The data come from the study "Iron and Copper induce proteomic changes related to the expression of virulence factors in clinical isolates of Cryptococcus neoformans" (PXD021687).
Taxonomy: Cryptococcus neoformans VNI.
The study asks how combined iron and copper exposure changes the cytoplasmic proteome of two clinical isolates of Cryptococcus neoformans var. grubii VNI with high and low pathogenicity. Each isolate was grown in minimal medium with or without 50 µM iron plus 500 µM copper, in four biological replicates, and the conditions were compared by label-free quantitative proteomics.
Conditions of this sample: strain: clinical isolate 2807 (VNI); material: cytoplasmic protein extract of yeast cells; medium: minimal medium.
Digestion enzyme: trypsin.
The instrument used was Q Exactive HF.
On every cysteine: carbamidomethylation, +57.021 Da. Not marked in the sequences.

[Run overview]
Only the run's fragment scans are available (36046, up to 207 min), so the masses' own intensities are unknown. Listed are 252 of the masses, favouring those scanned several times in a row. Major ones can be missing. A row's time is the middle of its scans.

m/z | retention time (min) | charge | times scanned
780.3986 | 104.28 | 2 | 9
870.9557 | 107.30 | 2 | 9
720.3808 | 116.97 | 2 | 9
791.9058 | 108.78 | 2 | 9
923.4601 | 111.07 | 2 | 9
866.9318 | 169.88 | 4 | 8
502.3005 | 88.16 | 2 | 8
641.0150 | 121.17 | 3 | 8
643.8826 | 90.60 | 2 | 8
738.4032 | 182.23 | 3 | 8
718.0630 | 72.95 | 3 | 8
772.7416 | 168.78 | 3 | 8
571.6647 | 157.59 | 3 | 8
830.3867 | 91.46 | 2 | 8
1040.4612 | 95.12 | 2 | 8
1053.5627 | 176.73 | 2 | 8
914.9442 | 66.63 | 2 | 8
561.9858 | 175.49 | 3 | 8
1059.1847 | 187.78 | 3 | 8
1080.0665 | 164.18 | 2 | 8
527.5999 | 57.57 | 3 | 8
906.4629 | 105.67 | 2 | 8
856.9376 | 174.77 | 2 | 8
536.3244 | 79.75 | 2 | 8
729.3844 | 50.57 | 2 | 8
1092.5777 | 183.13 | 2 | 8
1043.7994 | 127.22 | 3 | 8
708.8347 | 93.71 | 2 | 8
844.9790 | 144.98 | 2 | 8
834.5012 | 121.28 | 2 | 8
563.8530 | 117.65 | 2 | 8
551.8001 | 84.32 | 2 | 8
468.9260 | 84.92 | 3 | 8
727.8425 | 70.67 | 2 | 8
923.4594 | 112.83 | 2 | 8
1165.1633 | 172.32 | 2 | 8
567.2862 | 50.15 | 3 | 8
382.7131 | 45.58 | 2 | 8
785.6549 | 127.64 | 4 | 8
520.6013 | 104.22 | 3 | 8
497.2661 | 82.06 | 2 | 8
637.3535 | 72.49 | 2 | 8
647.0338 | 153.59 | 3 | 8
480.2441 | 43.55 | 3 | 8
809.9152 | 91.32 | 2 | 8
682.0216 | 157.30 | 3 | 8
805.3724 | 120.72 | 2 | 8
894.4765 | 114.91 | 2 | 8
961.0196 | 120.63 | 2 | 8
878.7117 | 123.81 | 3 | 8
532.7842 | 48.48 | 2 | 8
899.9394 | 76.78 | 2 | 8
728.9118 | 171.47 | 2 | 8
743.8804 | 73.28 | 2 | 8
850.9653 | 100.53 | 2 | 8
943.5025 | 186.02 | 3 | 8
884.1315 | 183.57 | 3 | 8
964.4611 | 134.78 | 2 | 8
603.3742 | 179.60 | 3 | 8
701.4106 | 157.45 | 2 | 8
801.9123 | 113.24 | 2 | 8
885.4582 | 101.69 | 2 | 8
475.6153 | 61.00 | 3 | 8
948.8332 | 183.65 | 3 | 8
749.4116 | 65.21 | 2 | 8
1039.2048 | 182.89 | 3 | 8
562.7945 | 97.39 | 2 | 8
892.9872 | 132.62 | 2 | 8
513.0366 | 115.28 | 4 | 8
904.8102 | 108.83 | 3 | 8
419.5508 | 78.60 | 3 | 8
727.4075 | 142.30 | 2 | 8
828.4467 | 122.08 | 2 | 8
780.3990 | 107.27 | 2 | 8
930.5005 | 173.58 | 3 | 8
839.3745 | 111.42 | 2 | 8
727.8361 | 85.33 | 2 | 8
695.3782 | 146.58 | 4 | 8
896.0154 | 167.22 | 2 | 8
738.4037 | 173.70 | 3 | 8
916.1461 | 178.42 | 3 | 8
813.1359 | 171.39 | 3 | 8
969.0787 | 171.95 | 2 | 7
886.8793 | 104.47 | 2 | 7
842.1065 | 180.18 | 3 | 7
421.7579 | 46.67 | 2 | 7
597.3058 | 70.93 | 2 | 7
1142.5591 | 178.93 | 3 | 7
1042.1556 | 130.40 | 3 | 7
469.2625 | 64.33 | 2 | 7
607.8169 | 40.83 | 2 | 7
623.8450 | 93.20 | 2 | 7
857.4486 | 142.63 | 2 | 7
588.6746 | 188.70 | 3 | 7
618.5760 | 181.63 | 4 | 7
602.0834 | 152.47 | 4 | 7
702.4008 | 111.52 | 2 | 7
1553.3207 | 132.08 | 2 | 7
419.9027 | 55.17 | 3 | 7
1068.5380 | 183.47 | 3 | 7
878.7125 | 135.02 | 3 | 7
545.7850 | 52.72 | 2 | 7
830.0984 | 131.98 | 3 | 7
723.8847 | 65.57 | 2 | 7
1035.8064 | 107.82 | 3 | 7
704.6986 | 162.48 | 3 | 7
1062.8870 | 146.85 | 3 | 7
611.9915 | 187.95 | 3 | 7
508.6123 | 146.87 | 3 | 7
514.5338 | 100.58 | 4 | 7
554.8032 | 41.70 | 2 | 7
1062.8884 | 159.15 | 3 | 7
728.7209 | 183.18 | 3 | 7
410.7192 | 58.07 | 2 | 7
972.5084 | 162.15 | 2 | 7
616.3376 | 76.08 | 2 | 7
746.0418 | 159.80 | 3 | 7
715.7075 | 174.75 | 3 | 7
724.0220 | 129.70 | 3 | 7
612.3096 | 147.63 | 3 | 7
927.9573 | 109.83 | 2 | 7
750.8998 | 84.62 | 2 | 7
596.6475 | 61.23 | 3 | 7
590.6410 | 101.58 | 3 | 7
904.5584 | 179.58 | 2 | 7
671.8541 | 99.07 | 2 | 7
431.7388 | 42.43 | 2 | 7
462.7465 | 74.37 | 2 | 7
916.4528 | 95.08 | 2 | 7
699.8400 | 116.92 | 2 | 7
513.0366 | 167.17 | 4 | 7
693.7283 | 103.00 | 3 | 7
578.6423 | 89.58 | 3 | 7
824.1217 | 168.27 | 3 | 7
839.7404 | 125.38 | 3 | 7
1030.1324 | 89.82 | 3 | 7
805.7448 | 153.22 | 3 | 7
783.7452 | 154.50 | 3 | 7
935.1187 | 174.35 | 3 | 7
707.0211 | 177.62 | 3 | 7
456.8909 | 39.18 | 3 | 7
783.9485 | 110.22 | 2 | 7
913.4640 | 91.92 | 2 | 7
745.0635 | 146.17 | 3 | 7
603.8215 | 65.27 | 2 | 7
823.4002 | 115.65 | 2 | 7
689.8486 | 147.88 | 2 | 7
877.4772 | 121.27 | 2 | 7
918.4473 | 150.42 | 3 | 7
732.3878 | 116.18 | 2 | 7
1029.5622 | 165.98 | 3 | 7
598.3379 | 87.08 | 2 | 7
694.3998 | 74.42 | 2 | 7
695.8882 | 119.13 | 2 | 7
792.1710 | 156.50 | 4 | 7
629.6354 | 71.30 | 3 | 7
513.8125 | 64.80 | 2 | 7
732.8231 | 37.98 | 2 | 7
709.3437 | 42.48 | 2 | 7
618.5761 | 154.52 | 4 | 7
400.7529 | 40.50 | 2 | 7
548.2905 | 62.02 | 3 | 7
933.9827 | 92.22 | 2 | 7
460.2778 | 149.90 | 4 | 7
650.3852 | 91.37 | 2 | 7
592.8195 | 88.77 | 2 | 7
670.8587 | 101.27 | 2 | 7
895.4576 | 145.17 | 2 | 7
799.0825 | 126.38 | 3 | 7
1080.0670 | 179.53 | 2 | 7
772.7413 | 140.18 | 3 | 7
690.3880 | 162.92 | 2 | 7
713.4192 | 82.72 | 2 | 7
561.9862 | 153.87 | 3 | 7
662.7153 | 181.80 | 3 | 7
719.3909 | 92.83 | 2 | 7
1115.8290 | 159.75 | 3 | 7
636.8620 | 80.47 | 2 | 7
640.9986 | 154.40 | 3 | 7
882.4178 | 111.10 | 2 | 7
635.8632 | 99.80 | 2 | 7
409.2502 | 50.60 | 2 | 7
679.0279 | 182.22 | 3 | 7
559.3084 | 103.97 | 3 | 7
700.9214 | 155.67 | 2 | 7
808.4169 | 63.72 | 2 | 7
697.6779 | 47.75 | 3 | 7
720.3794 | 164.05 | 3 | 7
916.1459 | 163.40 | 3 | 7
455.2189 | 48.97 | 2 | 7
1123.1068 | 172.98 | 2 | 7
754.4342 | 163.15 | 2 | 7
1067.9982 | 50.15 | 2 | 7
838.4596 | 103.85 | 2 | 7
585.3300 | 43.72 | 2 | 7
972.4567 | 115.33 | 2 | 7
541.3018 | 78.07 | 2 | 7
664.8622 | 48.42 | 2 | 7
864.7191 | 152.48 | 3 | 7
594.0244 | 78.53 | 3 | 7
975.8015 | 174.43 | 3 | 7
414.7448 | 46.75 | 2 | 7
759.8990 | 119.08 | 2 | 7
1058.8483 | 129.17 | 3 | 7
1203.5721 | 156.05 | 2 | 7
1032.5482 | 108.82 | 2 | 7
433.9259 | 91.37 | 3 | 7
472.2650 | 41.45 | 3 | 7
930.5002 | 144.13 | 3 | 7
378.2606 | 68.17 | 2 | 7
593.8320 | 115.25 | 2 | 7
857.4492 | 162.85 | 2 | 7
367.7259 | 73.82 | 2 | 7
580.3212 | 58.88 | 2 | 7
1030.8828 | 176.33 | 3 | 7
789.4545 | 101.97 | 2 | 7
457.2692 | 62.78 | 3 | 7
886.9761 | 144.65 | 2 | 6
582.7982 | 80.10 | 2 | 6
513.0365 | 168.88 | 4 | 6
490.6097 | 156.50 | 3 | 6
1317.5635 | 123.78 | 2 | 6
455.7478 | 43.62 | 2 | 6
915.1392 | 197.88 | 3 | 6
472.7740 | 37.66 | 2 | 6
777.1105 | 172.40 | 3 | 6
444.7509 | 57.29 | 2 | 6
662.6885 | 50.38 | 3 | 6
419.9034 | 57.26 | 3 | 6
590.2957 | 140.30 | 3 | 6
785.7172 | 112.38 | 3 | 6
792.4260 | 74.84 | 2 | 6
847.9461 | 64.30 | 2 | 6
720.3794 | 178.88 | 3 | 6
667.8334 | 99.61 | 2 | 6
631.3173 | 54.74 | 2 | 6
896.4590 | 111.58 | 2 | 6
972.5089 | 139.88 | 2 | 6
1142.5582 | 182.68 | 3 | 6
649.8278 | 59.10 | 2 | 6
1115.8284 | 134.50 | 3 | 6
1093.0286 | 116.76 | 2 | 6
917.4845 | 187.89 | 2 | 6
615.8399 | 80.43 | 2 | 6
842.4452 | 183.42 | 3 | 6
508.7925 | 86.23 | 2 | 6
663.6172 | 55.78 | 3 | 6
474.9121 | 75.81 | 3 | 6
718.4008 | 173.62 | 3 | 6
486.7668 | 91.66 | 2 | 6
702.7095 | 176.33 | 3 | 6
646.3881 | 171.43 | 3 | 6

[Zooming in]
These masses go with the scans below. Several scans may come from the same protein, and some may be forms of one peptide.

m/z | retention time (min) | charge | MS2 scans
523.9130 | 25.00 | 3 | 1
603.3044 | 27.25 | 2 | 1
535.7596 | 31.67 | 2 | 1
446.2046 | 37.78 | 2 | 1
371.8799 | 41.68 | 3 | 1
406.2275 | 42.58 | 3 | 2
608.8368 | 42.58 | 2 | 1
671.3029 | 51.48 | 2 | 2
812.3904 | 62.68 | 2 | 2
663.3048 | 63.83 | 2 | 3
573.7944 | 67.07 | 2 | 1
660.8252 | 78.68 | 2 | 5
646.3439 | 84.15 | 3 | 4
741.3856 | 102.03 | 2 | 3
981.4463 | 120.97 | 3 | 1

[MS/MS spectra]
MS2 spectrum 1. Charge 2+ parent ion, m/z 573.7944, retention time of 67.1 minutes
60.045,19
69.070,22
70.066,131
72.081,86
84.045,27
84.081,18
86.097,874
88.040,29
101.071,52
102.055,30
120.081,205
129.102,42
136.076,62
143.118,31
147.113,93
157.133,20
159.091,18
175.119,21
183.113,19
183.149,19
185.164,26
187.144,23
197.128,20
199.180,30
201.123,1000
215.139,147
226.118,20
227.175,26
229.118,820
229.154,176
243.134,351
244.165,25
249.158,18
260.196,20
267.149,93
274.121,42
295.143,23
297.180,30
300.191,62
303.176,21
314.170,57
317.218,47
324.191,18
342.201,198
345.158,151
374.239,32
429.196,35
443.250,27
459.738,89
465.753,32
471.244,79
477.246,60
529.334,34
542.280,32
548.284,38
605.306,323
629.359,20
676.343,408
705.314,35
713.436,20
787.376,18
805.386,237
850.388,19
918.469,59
Peak identities:
y1 +K 147.113
y2 +L 260.196
y3 +G 317.218
y4 +C 477.246
y5 +A 548.284
y6 +G 605.306
y7 +A 676.343
y8 +E 805.386
y9 +I 918.469
y9^2 459.738
b2 +DI 229.118
b3 +I 342.201
b4 +E 471.244
b5 +A 542.280
y1-H2O 129.102
y3-NH3 300.191
y8-H2O 787.376
b3-H2O 324.191
a1 88.040
a2 201.123
a4 443.250
int II-CO 199.180
int IE-CO 215.139
int II 227.175
int IE 243.134
int IEA 314.170
imm E-H2O 84.045
imm K-NH3 84.081
imm L/I 86.097
imm E 102.055
Sequence: DIIEAGACGLK
Confidence: 0.99
From: Urease (URE1, O13465)

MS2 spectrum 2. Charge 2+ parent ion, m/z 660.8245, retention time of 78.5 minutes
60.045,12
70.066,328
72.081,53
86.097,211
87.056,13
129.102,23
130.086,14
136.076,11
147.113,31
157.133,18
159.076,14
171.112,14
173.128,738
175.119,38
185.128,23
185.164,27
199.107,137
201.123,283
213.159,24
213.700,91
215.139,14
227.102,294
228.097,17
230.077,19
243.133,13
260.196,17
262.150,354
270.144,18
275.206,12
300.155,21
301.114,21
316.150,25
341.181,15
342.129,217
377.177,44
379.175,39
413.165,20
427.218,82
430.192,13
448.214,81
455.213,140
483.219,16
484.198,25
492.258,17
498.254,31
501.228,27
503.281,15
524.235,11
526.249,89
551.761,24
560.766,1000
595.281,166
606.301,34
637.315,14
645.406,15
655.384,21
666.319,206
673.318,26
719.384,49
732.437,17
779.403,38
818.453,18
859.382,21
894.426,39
Peak identities:
y1 +R 175.119
y2 +S 262.150
y3 +D 377.177
y4 +A 448.214
y5 +F 595.281
y6 +A 666.319
y7 +I 779.403
y8 +D 894.426
y10^2 +PE 560.766
b2 +SI 201.123
b4 +PE 427.218
y10-H2O^2 551.761
b5-H2O 524.235
b6-H2O 637.315
a1 60.045
a2 173.128
int IA-CO 157.133
int IA 185.128
int PE-CO 199.107
int PE 227.102
int DIA 300.155
int PED 342.129
int IPED 455.213
int PEDIA 526.249
int PEDIAF 673.318
imm P 70.066
imm L/I 86.097
Sequence: SIPEDIAFADSR
Confidence: 0.99
From: Urease (URE1, O13465)

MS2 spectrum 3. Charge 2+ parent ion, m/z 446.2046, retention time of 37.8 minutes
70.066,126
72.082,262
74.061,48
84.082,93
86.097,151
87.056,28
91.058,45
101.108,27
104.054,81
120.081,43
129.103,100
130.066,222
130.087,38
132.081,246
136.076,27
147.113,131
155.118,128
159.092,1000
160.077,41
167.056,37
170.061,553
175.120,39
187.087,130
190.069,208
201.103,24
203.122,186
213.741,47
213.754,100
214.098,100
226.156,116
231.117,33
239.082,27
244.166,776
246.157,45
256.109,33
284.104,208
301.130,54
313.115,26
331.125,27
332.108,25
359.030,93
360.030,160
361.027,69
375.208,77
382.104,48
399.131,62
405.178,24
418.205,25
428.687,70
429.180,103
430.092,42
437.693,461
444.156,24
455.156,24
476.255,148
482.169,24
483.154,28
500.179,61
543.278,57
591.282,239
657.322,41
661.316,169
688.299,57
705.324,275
Peak identities:
y1 +K 147.113
y2 +P 244.166
y3 +M 375.208
y4 +T 476.255
y5 +D 591.282
y6 +N 705.324
b2 +WN 301.130
y1-H2O 129.103
y1-NH3 130.087
y2-H2O 226.156
y6-NH3 688.299
b2-NH3 284.104
b3-NH3 399.131
b4-NH3 500.179
precursor-NH3^2 437.693
int NDT-H2O 313.115
int NDT 331.125
imm P 70.066
imm T 74.061
imm K-NH3 84.082
imm N 87.056
imm K 101.108
imm M 104.054
imm W 159.092
Sequence: WNDTMPK
Confidence: 0.99
From: Urease (URE1, O13465)

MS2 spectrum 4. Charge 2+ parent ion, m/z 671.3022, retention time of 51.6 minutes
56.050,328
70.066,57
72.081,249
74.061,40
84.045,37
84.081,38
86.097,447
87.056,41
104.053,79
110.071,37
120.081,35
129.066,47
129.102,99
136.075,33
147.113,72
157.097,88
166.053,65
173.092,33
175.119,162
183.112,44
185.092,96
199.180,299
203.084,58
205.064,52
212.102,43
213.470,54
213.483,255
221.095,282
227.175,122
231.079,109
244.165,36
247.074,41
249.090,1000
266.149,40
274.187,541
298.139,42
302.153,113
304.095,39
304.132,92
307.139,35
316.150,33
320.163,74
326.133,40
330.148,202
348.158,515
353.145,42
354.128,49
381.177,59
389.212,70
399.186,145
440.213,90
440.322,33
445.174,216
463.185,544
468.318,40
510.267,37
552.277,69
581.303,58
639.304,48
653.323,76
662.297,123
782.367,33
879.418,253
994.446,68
Peak identities:
y1 +R 175.119
y2 +V 274.187
y3 +D 389.212
y4 +Y 552.277
y5 +T 653.323
y6 +E 782.367
y7 +P 879.418
y7^2 440.213
y8 +D 994.446
b2 +M[Oxidation]T 249.090
b3 +V 348.158
b4 +D 463.185
b2-CH4SO 185.092
b2-H2O 231.079
b3-H2O 330.148
b4-CH4SO 399.186
b4-H2O 445.174
a2 221.095
a3 320.163
precursor-CH4SO^2 639.304
precursor-H2O^2 662.297
int TVD-H2O 298.139
int TVD 316.150
imm P 70.066
imm V 72.081
imm T 74.061
imm E-H2O 84.045
imm M 104.053
imm Y 136.075
Sequence: M[Oxidation]TVDPETYDVR
Confidence: 0.99
From: Urease (URE1, O13465)

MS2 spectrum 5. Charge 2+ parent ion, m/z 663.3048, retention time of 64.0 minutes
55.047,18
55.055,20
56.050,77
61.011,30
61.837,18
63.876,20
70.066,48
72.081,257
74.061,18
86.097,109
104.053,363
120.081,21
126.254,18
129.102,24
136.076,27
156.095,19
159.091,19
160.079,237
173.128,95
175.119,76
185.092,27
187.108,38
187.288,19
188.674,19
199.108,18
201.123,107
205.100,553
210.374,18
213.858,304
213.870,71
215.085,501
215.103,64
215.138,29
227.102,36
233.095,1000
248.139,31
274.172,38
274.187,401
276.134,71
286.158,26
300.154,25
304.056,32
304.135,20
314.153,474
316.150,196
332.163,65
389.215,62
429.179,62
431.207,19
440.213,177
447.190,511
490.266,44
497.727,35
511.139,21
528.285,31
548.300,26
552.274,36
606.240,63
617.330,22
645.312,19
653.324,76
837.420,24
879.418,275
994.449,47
Against scan 4, the neutral mass is about 15.99 Da lighter. The peaks in common include scan 4's y1, y2, y3, y4, y5, y7, y7^2 and y8. Shifted by that mass: scan 4's b2 to 233.095, b3 to 332.163, b4 to 447.190.
Peak identities:
y1 +R 175.119
y2 +V 274.187
y3 +D 389.215
y4 +Y 552.274
y5 +T 653.324
y7 +PE 879.418
y7^2 440.213
y8 +D 994.449
y8^2 497.727
b2 +MT 233.095
b3 +V 332.163
b4 +D 447.190
y7-H2O^2 431.207
b2-H2O 215.085
b3-H2O 314.153
b4-H2O 429.179
a2 205.100
int TV-CO 173.128
int VD-CO 187.108
int PE-CO 199.108
int TV 201.123
int VD 215.103
int PE 227.102
int TVD 316.150
int PETYD 606.240
imm P 70.066
imm V 72.081
imm T 74.061
imm M 104.053
imm Y 136.076
Sequence: MTVDPETYDVR
Confidence: 0.99
From: Urease (URE1, O13465)

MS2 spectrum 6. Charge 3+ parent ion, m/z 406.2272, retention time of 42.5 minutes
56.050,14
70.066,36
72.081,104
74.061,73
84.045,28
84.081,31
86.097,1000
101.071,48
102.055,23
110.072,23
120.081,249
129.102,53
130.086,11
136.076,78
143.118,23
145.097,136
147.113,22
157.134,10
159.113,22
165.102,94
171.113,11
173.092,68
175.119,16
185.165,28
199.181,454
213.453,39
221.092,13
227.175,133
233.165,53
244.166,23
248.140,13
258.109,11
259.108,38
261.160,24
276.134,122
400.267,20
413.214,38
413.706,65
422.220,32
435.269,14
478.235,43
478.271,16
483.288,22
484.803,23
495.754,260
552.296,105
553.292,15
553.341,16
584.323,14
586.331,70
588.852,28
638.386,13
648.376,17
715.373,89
Peak identities:
y1 +K 147.113
y1^2 74.061
y2 +P 244.166
y3 +R 400.267
y5 +GE 586.331
y6 +E 715.373
y7^2 +Q 422.220
y8^2 +F 495.754
y9^2 +L 552.296
b2 +LL 227.175
y1-H2O 129.102
y1-NH3 130.086
y7-H2O^2 413.214
y7-NH3^2 413.706
a2 199.181
int LF-CO 233.165
int FQ-CO 248.140
int QE 258.109
int LF 261.160
int FQ 276.134
imm P 70.066
imm E-H2O 84.045
imm K-NH3 84.081
imm L/I 86.097
imm Q 101.071
imm E 102.055
imm F 120.081
Sequence: LLFQEGERPK
Confidence: 0.99
From: Uncharacterized protein (CNAG_05997, J9W286)

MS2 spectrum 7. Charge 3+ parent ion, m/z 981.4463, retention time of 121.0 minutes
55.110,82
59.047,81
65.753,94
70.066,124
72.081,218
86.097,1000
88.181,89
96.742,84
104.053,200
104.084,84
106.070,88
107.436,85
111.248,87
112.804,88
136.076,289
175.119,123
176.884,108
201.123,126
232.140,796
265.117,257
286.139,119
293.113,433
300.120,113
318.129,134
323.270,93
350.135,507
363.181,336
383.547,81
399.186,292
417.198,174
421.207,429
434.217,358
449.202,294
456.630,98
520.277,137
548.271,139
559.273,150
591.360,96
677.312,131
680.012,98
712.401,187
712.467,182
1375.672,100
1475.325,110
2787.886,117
Peak identities:
y1 +R 175.119
y2 +G 232.140
y3 +M 363.181
y4 +A 434.217
b3 +SET 318.129
b4 +V 417.198
b6 +AA 559.273
b3-H2O 300.120
b4-H2O 399.186
int TV 201.123
imm V 72.081
imm L/I 86.097
imm M 104.053
Sequence: SETVAAEDVLQDTGAISMISSDCQAMGR
Confidence: 0.90
From: Urease (URE1, O13465)

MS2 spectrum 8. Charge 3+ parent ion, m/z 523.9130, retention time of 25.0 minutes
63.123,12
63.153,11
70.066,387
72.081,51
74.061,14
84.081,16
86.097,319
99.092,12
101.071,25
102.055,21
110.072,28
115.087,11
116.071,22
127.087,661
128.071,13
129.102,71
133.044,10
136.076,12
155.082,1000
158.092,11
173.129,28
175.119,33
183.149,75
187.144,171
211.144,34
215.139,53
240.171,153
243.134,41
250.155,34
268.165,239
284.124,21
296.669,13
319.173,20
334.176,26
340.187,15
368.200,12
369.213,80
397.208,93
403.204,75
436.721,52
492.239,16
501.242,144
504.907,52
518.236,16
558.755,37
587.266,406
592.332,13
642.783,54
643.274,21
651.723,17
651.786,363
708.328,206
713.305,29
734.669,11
Peak identities:
y1 +R 175.119
y3 +NN 403.204
y4 +D 518.236
y7^2 +PTR 436.721
y8^2 +E 501.242
y9^2 +D 558.755
y10^2 +G 587.266
y11^2 +E 651.786
y12^2 +L 708.328
y13^3 +P 504.907
b2 +GP 155.082
b3 +L 268.165
b4 +E 397.208
y1-NH3 158.092
y8-H2O^2 492.239
y11-H2O^2 642.783
y11-NH3^2 643.274
b3-H2O 250.155
a2 127.087
a3 240.171
a4 369.213
int PL-CO 183.149
int PL 211.144
int LE-CO 215.139
int LE 243.134
int PLE 340.187
imm P 70.066
imm T 74.061
imm L/I 86.097
imm E 102.055
Sequence: GPLEGDEPTRDNNR
Confidence: 0.99
From: Urease (URE1, O13465)

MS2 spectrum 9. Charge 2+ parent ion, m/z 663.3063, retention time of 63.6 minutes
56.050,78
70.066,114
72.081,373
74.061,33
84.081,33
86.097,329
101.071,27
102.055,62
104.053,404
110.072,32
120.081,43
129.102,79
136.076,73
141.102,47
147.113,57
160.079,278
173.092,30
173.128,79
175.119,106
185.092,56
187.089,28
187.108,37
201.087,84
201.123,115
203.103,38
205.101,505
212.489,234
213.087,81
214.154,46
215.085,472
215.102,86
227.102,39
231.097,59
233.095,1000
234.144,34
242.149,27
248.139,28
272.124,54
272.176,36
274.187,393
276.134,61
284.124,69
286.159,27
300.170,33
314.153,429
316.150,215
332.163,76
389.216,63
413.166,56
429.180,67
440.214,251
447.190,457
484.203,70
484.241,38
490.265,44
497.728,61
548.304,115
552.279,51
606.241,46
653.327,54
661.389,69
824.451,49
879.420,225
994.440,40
Same precursor as scan 5 and at about the same time. The peaks in common include that scan's y2, y3, y4, y5, y7, y7^2, y8 and y8^2.
Peak identities:
y1 +R 175.119
y2 +V 274.187
y3 +D 389.216
y4 +Y 552.279
y5 +T 653.327
y7 +PE 879.420
y7^2 440.214
y8 +D 994.440
y8^2 497.728
b2 +MT 233.095
b3 +V 332.163
b4 +D 447.190
b2-H2O 215.085
b3-H2O 314.153
b4-H2O 429.180
a2 205.101
int TV-CO 173.128
int DP-CO 185.092
int VD-CO 187.108
int TV 201.123
int ET-CO 203.103
int DP 213.087
int VD 215.102
int PE 227.102
int ET 231.097
int TVD 316.150
int PETYD 606.241
imm P 70.066
imm V 72.081
imm T 74.061
imm E 102.055
imm M 104.053
imm Y 136.076
Sequence: MTVDPETYDVR
Confidence: 0.99
From: Urease (URE1, O13465)

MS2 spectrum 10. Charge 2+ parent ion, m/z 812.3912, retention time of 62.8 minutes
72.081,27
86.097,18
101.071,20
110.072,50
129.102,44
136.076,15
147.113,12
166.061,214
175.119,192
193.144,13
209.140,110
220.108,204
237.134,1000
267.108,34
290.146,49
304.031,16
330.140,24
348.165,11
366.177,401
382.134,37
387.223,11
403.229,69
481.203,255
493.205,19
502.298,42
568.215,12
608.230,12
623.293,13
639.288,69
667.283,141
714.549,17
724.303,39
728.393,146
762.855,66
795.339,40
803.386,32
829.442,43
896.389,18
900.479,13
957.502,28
Peak identities:
y1 +R 175.119
y2 +D 290.146
y3 +I 403.229
y4 +V 502.298
y6 +PE 728.393
y7 +T 829.442
y8 +A 900.479
y9 +G 957.502
y13^2 762.855
b2 +VH 237.134
b3 +E 366.177
b4 +D 481.203
b5 +W 667.283
b6 +G 724.303
b7 +A 795.339
b8 +T 896.389
b3-H2O 348.165
a2 209.140
a5 639.288
precursor-H2O^2 803.386
int HE 267.108
int HED 382.134
int HEDW 568.215
imm V 72.081
imm L/I 86.097
imm H 110.072
Sequence: VHEDWGATPEVIDR
Confidence: 0.99
From: Urease (URE1, O13465)

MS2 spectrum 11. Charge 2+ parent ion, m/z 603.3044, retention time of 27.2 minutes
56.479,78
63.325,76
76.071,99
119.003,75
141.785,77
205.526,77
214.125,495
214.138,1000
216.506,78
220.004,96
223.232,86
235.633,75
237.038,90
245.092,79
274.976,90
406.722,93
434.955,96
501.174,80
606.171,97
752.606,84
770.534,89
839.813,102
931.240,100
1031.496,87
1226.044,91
Peak identities: -
Sequence: no peptide assigned

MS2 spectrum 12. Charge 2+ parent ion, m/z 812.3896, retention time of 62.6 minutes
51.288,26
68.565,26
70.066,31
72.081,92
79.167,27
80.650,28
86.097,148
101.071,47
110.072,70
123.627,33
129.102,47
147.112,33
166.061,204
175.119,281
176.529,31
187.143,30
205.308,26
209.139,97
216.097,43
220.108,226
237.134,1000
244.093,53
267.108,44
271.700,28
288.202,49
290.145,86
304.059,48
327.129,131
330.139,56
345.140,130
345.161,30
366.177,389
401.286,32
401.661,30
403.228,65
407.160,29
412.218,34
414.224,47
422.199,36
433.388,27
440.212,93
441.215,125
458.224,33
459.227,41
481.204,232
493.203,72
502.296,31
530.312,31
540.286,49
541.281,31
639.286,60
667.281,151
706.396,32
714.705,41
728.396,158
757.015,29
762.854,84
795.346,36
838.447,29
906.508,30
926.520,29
Same precursor as scan 10 and at about the same time. Shared peaks include that scan's b5, b7, y1, y2, y3, y4, y6 and y13^2.
Peak identities:
y1 +R 175.119
y2 +D 290.145
y3 +I 403.228
y4 +V 502.296
y6 +PE 728.396
y13^2 762.854
b2 +VH 237.134
b3 +E 366.177
b4 +D 481.204
b5 +W 667.281
b7 +GA 795.346
a2 209.139
a5 639.286
int HE 267.108
imm P 70.066
imm V 72.081
imm L/I 86.097
imm H 110.072
Sequence: VHEDWGATPEVIDR
Confidence: 0.99
From: Urease (URE1, O13465)

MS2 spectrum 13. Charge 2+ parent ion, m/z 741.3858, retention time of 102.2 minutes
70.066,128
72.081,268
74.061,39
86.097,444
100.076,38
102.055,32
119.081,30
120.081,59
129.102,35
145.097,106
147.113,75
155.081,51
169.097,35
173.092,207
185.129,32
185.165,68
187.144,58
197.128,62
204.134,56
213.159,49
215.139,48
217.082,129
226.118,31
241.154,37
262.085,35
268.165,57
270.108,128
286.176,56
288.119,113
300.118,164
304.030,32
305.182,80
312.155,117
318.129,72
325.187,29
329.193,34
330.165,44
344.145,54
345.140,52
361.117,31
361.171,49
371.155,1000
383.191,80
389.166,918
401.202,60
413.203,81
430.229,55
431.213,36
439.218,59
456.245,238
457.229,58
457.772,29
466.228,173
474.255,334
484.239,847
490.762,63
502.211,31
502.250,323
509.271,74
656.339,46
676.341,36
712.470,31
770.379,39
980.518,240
Peak identities:
y1 +K 147.113
y2 +G 204.134
y3 +T 305.182
y5 +GF 509.271
y6 +F 656.339
y7 +N 770.379
y9 +PL 980.518
y9^2 490.762
b2 +AT 173.092
b3 +D 288.119
b4 +T 389.166
b5 +I 502.250
y1-H2O 129.102
b2-H2O 155.081
b3-H2O 270.108
b4-H2O 371.155
b5-H2O 484.239
a2 145.097
a4 361.171
a5 474.255
int TI-CO 187.144
int TI-H2O 197.128
int TI 215.139
int TD 217.082
int TDT-H2O 300.118
int DTI-H2O 312.155
int TDT 318.129
int PLN 325.187
int DTI 330.165
int TDTI 431.213
int PLNFGF 676.341
imm P 70.066
imm T 74.061
imm L/I 86.097
imm F 120.081
Sequence: ATDTIPLNFGFTGK
Confidence: 0.99
From: Urease (URE1, O13465)

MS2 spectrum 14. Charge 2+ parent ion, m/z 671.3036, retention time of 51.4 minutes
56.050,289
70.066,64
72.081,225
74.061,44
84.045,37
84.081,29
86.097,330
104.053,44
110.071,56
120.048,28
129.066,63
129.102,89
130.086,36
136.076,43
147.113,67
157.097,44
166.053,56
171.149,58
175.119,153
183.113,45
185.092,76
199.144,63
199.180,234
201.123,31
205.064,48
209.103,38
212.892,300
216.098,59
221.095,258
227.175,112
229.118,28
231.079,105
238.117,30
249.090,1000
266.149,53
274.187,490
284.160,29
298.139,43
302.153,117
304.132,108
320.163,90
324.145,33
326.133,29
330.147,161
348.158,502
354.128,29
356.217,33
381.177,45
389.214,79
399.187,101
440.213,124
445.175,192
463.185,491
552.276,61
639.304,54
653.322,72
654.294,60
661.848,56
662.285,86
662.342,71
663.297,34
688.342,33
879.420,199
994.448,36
Same precursor as scan 4 and at about the same time. Shared peaks include that scan's y1, y2, y3, y4, y5, y7, y7^2 and y8.
Peak identities:
y1 +R 175.119
y2 +V 274.187
y3 +D 389.214
y4 +Y 552.276
y5 +T 653.322
y7 +PE 879.420
y7^2 440.213
y8 +D 994.448
b2 +M[Oxidation]T 249.090
b3 +V 348.158
b4 +D 463.185
b2-CH4SO 185.092
b2-H2O 231.079
b3-CH4SO 284.160
b3-H2O 330.147
b4-CH4SO 399.187
b4-H2O 445.175
a1 120.048
a2 221.095
a3 320.163
precursor-CH4SO^2 639.304
int TV-H2O 183.113
int TV 201.123
imm P 70.066
imm V 72.081
imm T 74.061
imm E-H2O 84.045
imm M 104.053
imm Y 136.076
Sequence: M[Oxidation]TVDPETYDVR
Confidence: 0.99
From: Urease (URE1, O13465)

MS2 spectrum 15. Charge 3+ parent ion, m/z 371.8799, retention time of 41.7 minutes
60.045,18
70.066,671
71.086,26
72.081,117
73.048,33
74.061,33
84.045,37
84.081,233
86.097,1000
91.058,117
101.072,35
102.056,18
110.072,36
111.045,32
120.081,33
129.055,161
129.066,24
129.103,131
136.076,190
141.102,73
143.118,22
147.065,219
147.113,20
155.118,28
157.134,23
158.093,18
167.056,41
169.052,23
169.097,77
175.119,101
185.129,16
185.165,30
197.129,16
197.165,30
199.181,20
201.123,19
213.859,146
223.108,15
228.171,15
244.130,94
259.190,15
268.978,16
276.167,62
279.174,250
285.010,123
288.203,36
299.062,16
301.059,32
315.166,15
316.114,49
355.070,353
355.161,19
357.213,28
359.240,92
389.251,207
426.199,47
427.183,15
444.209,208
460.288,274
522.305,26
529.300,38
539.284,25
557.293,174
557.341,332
Peak identities:
y1 +R 175.119
y2 +T 276.167
y3 +L 389.251
y4 +A 460.288
y5 +P 557.341
y5^2 279.174
b2 +KD 244.130
b4 +EA 444.209
b5 +L 557.293
y1-NH3 158.093
b3-H2O 355.161
b4-H2O 426.199
b4-NH3 427.183
b5-H2O 539.284
a5 529.300
int PA-CO 141.102
int AL-CO 157.134
int PA 169.097
int AL 185.129
int DEA 316.114
imm P 70.066
imm T 74.061
imm E-H2O 84.045
imm K-NH3 84.081
imm L/I 86.097
imm E 102.056
Sequence: KDEALPALTR
Confidence: 0.99
From: Uncharacterized protein (CNAG_05997, J9W286)

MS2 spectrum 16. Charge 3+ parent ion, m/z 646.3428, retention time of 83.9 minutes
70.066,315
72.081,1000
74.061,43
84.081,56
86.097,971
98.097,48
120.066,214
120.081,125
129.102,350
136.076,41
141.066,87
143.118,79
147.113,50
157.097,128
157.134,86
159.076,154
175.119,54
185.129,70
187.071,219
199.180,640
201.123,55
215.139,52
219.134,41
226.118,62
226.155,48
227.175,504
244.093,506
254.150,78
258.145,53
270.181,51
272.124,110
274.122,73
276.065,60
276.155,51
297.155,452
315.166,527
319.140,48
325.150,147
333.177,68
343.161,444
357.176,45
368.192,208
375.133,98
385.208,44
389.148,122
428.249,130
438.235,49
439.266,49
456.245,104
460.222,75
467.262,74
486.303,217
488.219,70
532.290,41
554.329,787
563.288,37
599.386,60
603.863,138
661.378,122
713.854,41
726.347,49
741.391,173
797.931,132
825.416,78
Peak identities:
y1 +R 175.119
y4 +PLT 486.303
y5 +L 599.386
y10^2 554.329
y11^2 +V 603.863
y12^2 +D 661.378
y13^2 +C 741.391
y14^2 +L 797.931
b2 +AD 187.071
b3 +G 244.093
b4 +V 343.161
b5 +L 456.245
b4-H2O 325.150
b5-H2O 438.235
a2 159.076
a4 315.166
a5 428.249
int GV-CO 129.102
int GV 157.097
int LT 215.139
int GVL 270.181
int DGV 272.124
int LC 274.122
int CD 276.065
int CDV 375.133
int DGVL 385.208
int LCD 389.148
int VLCD 488.219
imm P 70.066
imm V 72.081
imm T 74.061
imm K-NH3 84.081
imm L/I 86.097
Sequence: ADGVLCDVPPADKLPLTR
Confidence: 0.99
From: Urease (URE1, O13465)

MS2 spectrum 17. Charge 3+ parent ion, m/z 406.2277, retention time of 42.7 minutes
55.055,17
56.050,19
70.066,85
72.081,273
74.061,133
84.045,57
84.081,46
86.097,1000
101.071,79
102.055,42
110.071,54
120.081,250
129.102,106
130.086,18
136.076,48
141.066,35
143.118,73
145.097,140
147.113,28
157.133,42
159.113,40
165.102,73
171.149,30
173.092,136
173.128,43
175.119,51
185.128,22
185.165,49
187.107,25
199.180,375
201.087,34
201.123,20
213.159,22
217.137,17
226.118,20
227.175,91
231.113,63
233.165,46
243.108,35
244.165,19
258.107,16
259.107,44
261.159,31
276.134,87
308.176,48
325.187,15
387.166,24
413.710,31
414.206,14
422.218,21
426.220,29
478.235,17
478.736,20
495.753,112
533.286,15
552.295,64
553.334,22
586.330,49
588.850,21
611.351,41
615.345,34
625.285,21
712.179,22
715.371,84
Same precursor as scan 6 and at about the same time. Shared peaks include scan 6's y1, y1^2, y2, y5, y6, y7^2, y8^2 and y9^2.
Peak identities:
y1 +K 147.113
y1^2 74.061
y2 +P 244.165
y5 +GER 586.330
y6 +E 715.371
y7^2 +Q 422.218
y8^2 +F 495.753
y9^2 +L 552.295
b2 +LL 227.175
y1-H2O 129.102
y1-NH3 130.086
y7-NH3^2 413.710
a2 199.180
int LF-CO 233.165
int QE 258.107
int LF 261.159
int FQ 276.134
imm P 70.066
imm E-H2O 84.045
imm K-NH3 84.081
imm L/I 86.097
imm Q 101.071
imm E 102.055
imm F 120.081
Sequence: LLFQEGERPK
Confidence: 0.99
From: Uncharacterized protein (CNAG_05997, J9W286)

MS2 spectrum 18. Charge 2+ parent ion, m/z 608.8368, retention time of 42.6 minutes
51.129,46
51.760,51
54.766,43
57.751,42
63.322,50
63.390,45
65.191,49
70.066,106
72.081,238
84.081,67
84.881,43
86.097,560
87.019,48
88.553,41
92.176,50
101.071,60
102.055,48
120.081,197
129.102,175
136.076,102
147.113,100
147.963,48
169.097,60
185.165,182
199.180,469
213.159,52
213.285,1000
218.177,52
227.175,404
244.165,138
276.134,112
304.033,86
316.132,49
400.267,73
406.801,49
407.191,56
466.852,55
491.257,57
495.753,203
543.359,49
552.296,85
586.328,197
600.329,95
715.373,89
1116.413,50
The same neutral mass as scan 6, at another charge and at about the same time. Shared peaks include scan 6's b2, y1, y2, y3, y5, y6, y8^2 and y9^2.
Peak identities:
y1 +K 147.113
y2 +P 244.165
y3 +R 400.267
y5 +GE 586.328
y6 +E 715.373
y8^2 +FQ 495.753
y9^2 +L 552.296
b2 +LL 227.175
y1-H2O 129.102
a2 199.180
precursor-NH3^2 600.329
int FQ 276.134
imm P 70.066
imm K-NH3 84.081
imm L/I 86.097
imm Q 101.071
imm E 102.055
imm F 120.081
Sequence: LLFQEGERPK
Confidence: 0.99
From: Uncharacterized protein (CNAG_05997, J9W286)

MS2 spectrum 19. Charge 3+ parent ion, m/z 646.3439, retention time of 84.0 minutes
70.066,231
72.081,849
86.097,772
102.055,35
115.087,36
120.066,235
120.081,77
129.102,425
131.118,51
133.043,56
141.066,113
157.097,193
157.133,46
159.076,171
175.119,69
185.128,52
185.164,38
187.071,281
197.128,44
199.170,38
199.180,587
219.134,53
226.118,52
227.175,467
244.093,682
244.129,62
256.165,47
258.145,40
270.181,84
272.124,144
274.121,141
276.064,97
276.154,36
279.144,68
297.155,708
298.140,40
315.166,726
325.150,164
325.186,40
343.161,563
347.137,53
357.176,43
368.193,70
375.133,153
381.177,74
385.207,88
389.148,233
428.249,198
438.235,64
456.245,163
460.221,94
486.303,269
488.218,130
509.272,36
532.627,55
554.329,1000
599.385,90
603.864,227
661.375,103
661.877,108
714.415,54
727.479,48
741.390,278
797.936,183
The same precursor as scan 16 and at about the same time. The peaks in common include scan 16's y1, y4, y5, y10^2, y11^2, y12^2, y13^2 and y14^2.
Peak identities:
y1 +R 175.119
y4 +PLT 486.303
y5 +L 599.385
y6 +K 727.479
y10^2 554.329
y11^2 +V 603.864
y12^2 +D 661.375
y13^2 +C 741.390
y14^2 +L 797.936
b2 +AD 187.071
b3 +G 244.093
b4 +V 343.161
b5 +L 456.245
b4-H2O 325.150
b5-H2O 438.235
a2 159.076
a4 315.166
a5 428.249
int GV-CO 129.102
int GV 157.097
int VP 197.128
int DK 244.129
int GVL 270.181
int DGV 272.124
int LC 274.121
int CD 276.064
int CDV 375.133
int PPAD 381.177
int DGVL 385.207
int LCD 389.148
int VLCD 488.218
int PPADK 509.272
imm P 70.066
imm V 72.081
imm L/I 86.097
imm C(cam) 133.043
y12^2 13C 661.877
Sequence: ADGVLCDVPPADKLPLTR
Confidence: 0.99
From: Urease (URE1, O13465)

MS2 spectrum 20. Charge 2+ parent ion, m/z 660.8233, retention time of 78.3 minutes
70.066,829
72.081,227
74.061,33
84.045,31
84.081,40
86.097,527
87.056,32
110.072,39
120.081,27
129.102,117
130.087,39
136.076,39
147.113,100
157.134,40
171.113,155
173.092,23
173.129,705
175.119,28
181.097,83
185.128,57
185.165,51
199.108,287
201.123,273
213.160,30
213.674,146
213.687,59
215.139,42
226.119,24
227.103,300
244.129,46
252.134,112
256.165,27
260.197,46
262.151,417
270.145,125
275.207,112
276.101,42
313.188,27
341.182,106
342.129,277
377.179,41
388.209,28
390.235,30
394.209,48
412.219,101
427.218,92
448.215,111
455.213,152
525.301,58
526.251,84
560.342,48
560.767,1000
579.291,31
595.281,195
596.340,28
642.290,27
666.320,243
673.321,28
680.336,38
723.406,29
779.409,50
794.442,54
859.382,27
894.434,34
The same precursor as scan 2 and at about the same time. The peaks in common include scan 2's y2, y3, y4, y5, y6, y7, y8 and y10^2.
Peak identities:
y1 +R 175.119
y2 +S 262.151
y3 +D 377.179
y4 +A 448.215
y5 +F 595.281
y6 +A 666.320
y7 +I 779.409
y8 +D 894.434
y10^2 +PE 560.767
b2 +SI 201.123
b4 +PE 427.218
a2 173.129
int IA-CO 157.134
int IA 185.128
int PE-CO 199.108
int PE 227.103
int PED 342.129
int IPED 455.213
int PEDIA 526.251
int PEDIAF 673.321
imm P 70.066
imm E-H2O 84.045
imm L/I 86.097
imm F 120.081
Sequence: SIPEDIAFADSR
Confidence: 0.99
From: Urease (URE1, O13465)

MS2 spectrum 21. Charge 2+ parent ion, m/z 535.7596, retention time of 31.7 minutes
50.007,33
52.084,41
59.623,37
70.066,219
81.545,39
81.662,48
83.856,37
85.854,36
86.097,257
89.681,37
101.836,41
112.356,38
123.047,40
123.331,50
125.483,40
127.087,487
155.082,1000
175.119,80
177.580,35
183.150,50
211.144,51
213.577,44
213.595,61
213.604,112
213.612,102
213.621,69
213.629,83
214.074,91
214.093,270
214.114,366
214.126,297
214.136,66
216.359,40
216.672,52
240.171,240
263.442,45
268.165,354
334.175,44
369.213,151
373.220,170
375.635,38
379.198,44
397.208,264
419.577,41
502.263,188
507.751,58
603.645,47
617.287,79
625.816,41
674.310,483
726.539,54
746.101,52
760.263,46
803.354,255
Relative to scan 8, the neutral mass is about 499.21 Da lighter. Recurring here: that scan's b2, b3, b4 and y1.
Peak identities:
y1 +R 175.119
y3 +PT 373.220
y4 +E 502.263
y5 +D 617.287
y6 +G 674.310
y7 +E 803.354
b2 +GP 155.082
b3 +L 268.165
b4 +E 397.208
b4-H2O 379.198
a2 127.087
a3 240.171
a4 369.213
int PL-CO 183.150
int PL 211.144
imm P 70.066
imm L/I 86.097
Sequence: GPLEGDEPTR
Confidence: 0.99
From: Urease (URE1, O13465)

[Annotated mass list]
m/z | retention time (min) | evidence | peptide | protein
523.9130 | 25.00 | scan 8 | GPLEGDEPTRDNNR | URE1
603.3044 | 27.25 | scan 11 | unknown | -
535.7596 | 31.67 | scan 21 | GPLEGDEPTR | URE1
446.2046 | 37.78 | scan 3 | WNDTMPK | URE1
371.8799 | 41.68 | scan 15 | KDEALPALTR | Uncharacterized protein (J9W286)
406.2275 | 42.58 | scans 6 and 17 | LLFQEGERPK | Uncharacterized protein (J9W286)
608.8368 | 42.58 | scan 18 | LLFQEGERPK | Uncharacterized protein (J9W286)
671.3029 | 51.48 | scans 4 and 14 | M[Oxidation]TVDPETYDVR | URE1
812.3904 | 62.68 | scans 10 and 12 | VHEDWGATPEVIDR | URE1
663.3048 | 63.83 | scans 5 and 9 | MTVDPETYDVR | URE1
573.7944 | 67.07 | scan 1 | DIIEAGACGLK | URE1
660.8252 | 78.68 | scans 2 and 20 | SIPEDIAFADSR | URE1
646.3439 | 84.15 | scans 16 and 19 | ADGVLCDVPPADKLPLTR | URE1
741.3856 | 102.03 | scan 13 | ATDTIPLNFGFTGK | URE1
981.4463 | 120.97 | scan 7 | SETVAAEDVLQDTGAISMISSDCQAMGR | URE1

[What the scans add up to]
- Scans 1, 2, 3, 4, 5, 7, 8, 9, 10, 12, 13, 14, 16, 19, 20 and 21: 10 peptides of Urease (URE1, O13465). These scans cover residues 449-462, 473-497, 591-602, 605-632, 652-665 and 793-828 of its 833 residues.
- Scans 6, 15, 17 and 18: 2 peptides of Uncharacterized protein (CNAG_05997, J9W286). These scans cover residues 91-100 and 131-140 of its 175 residues.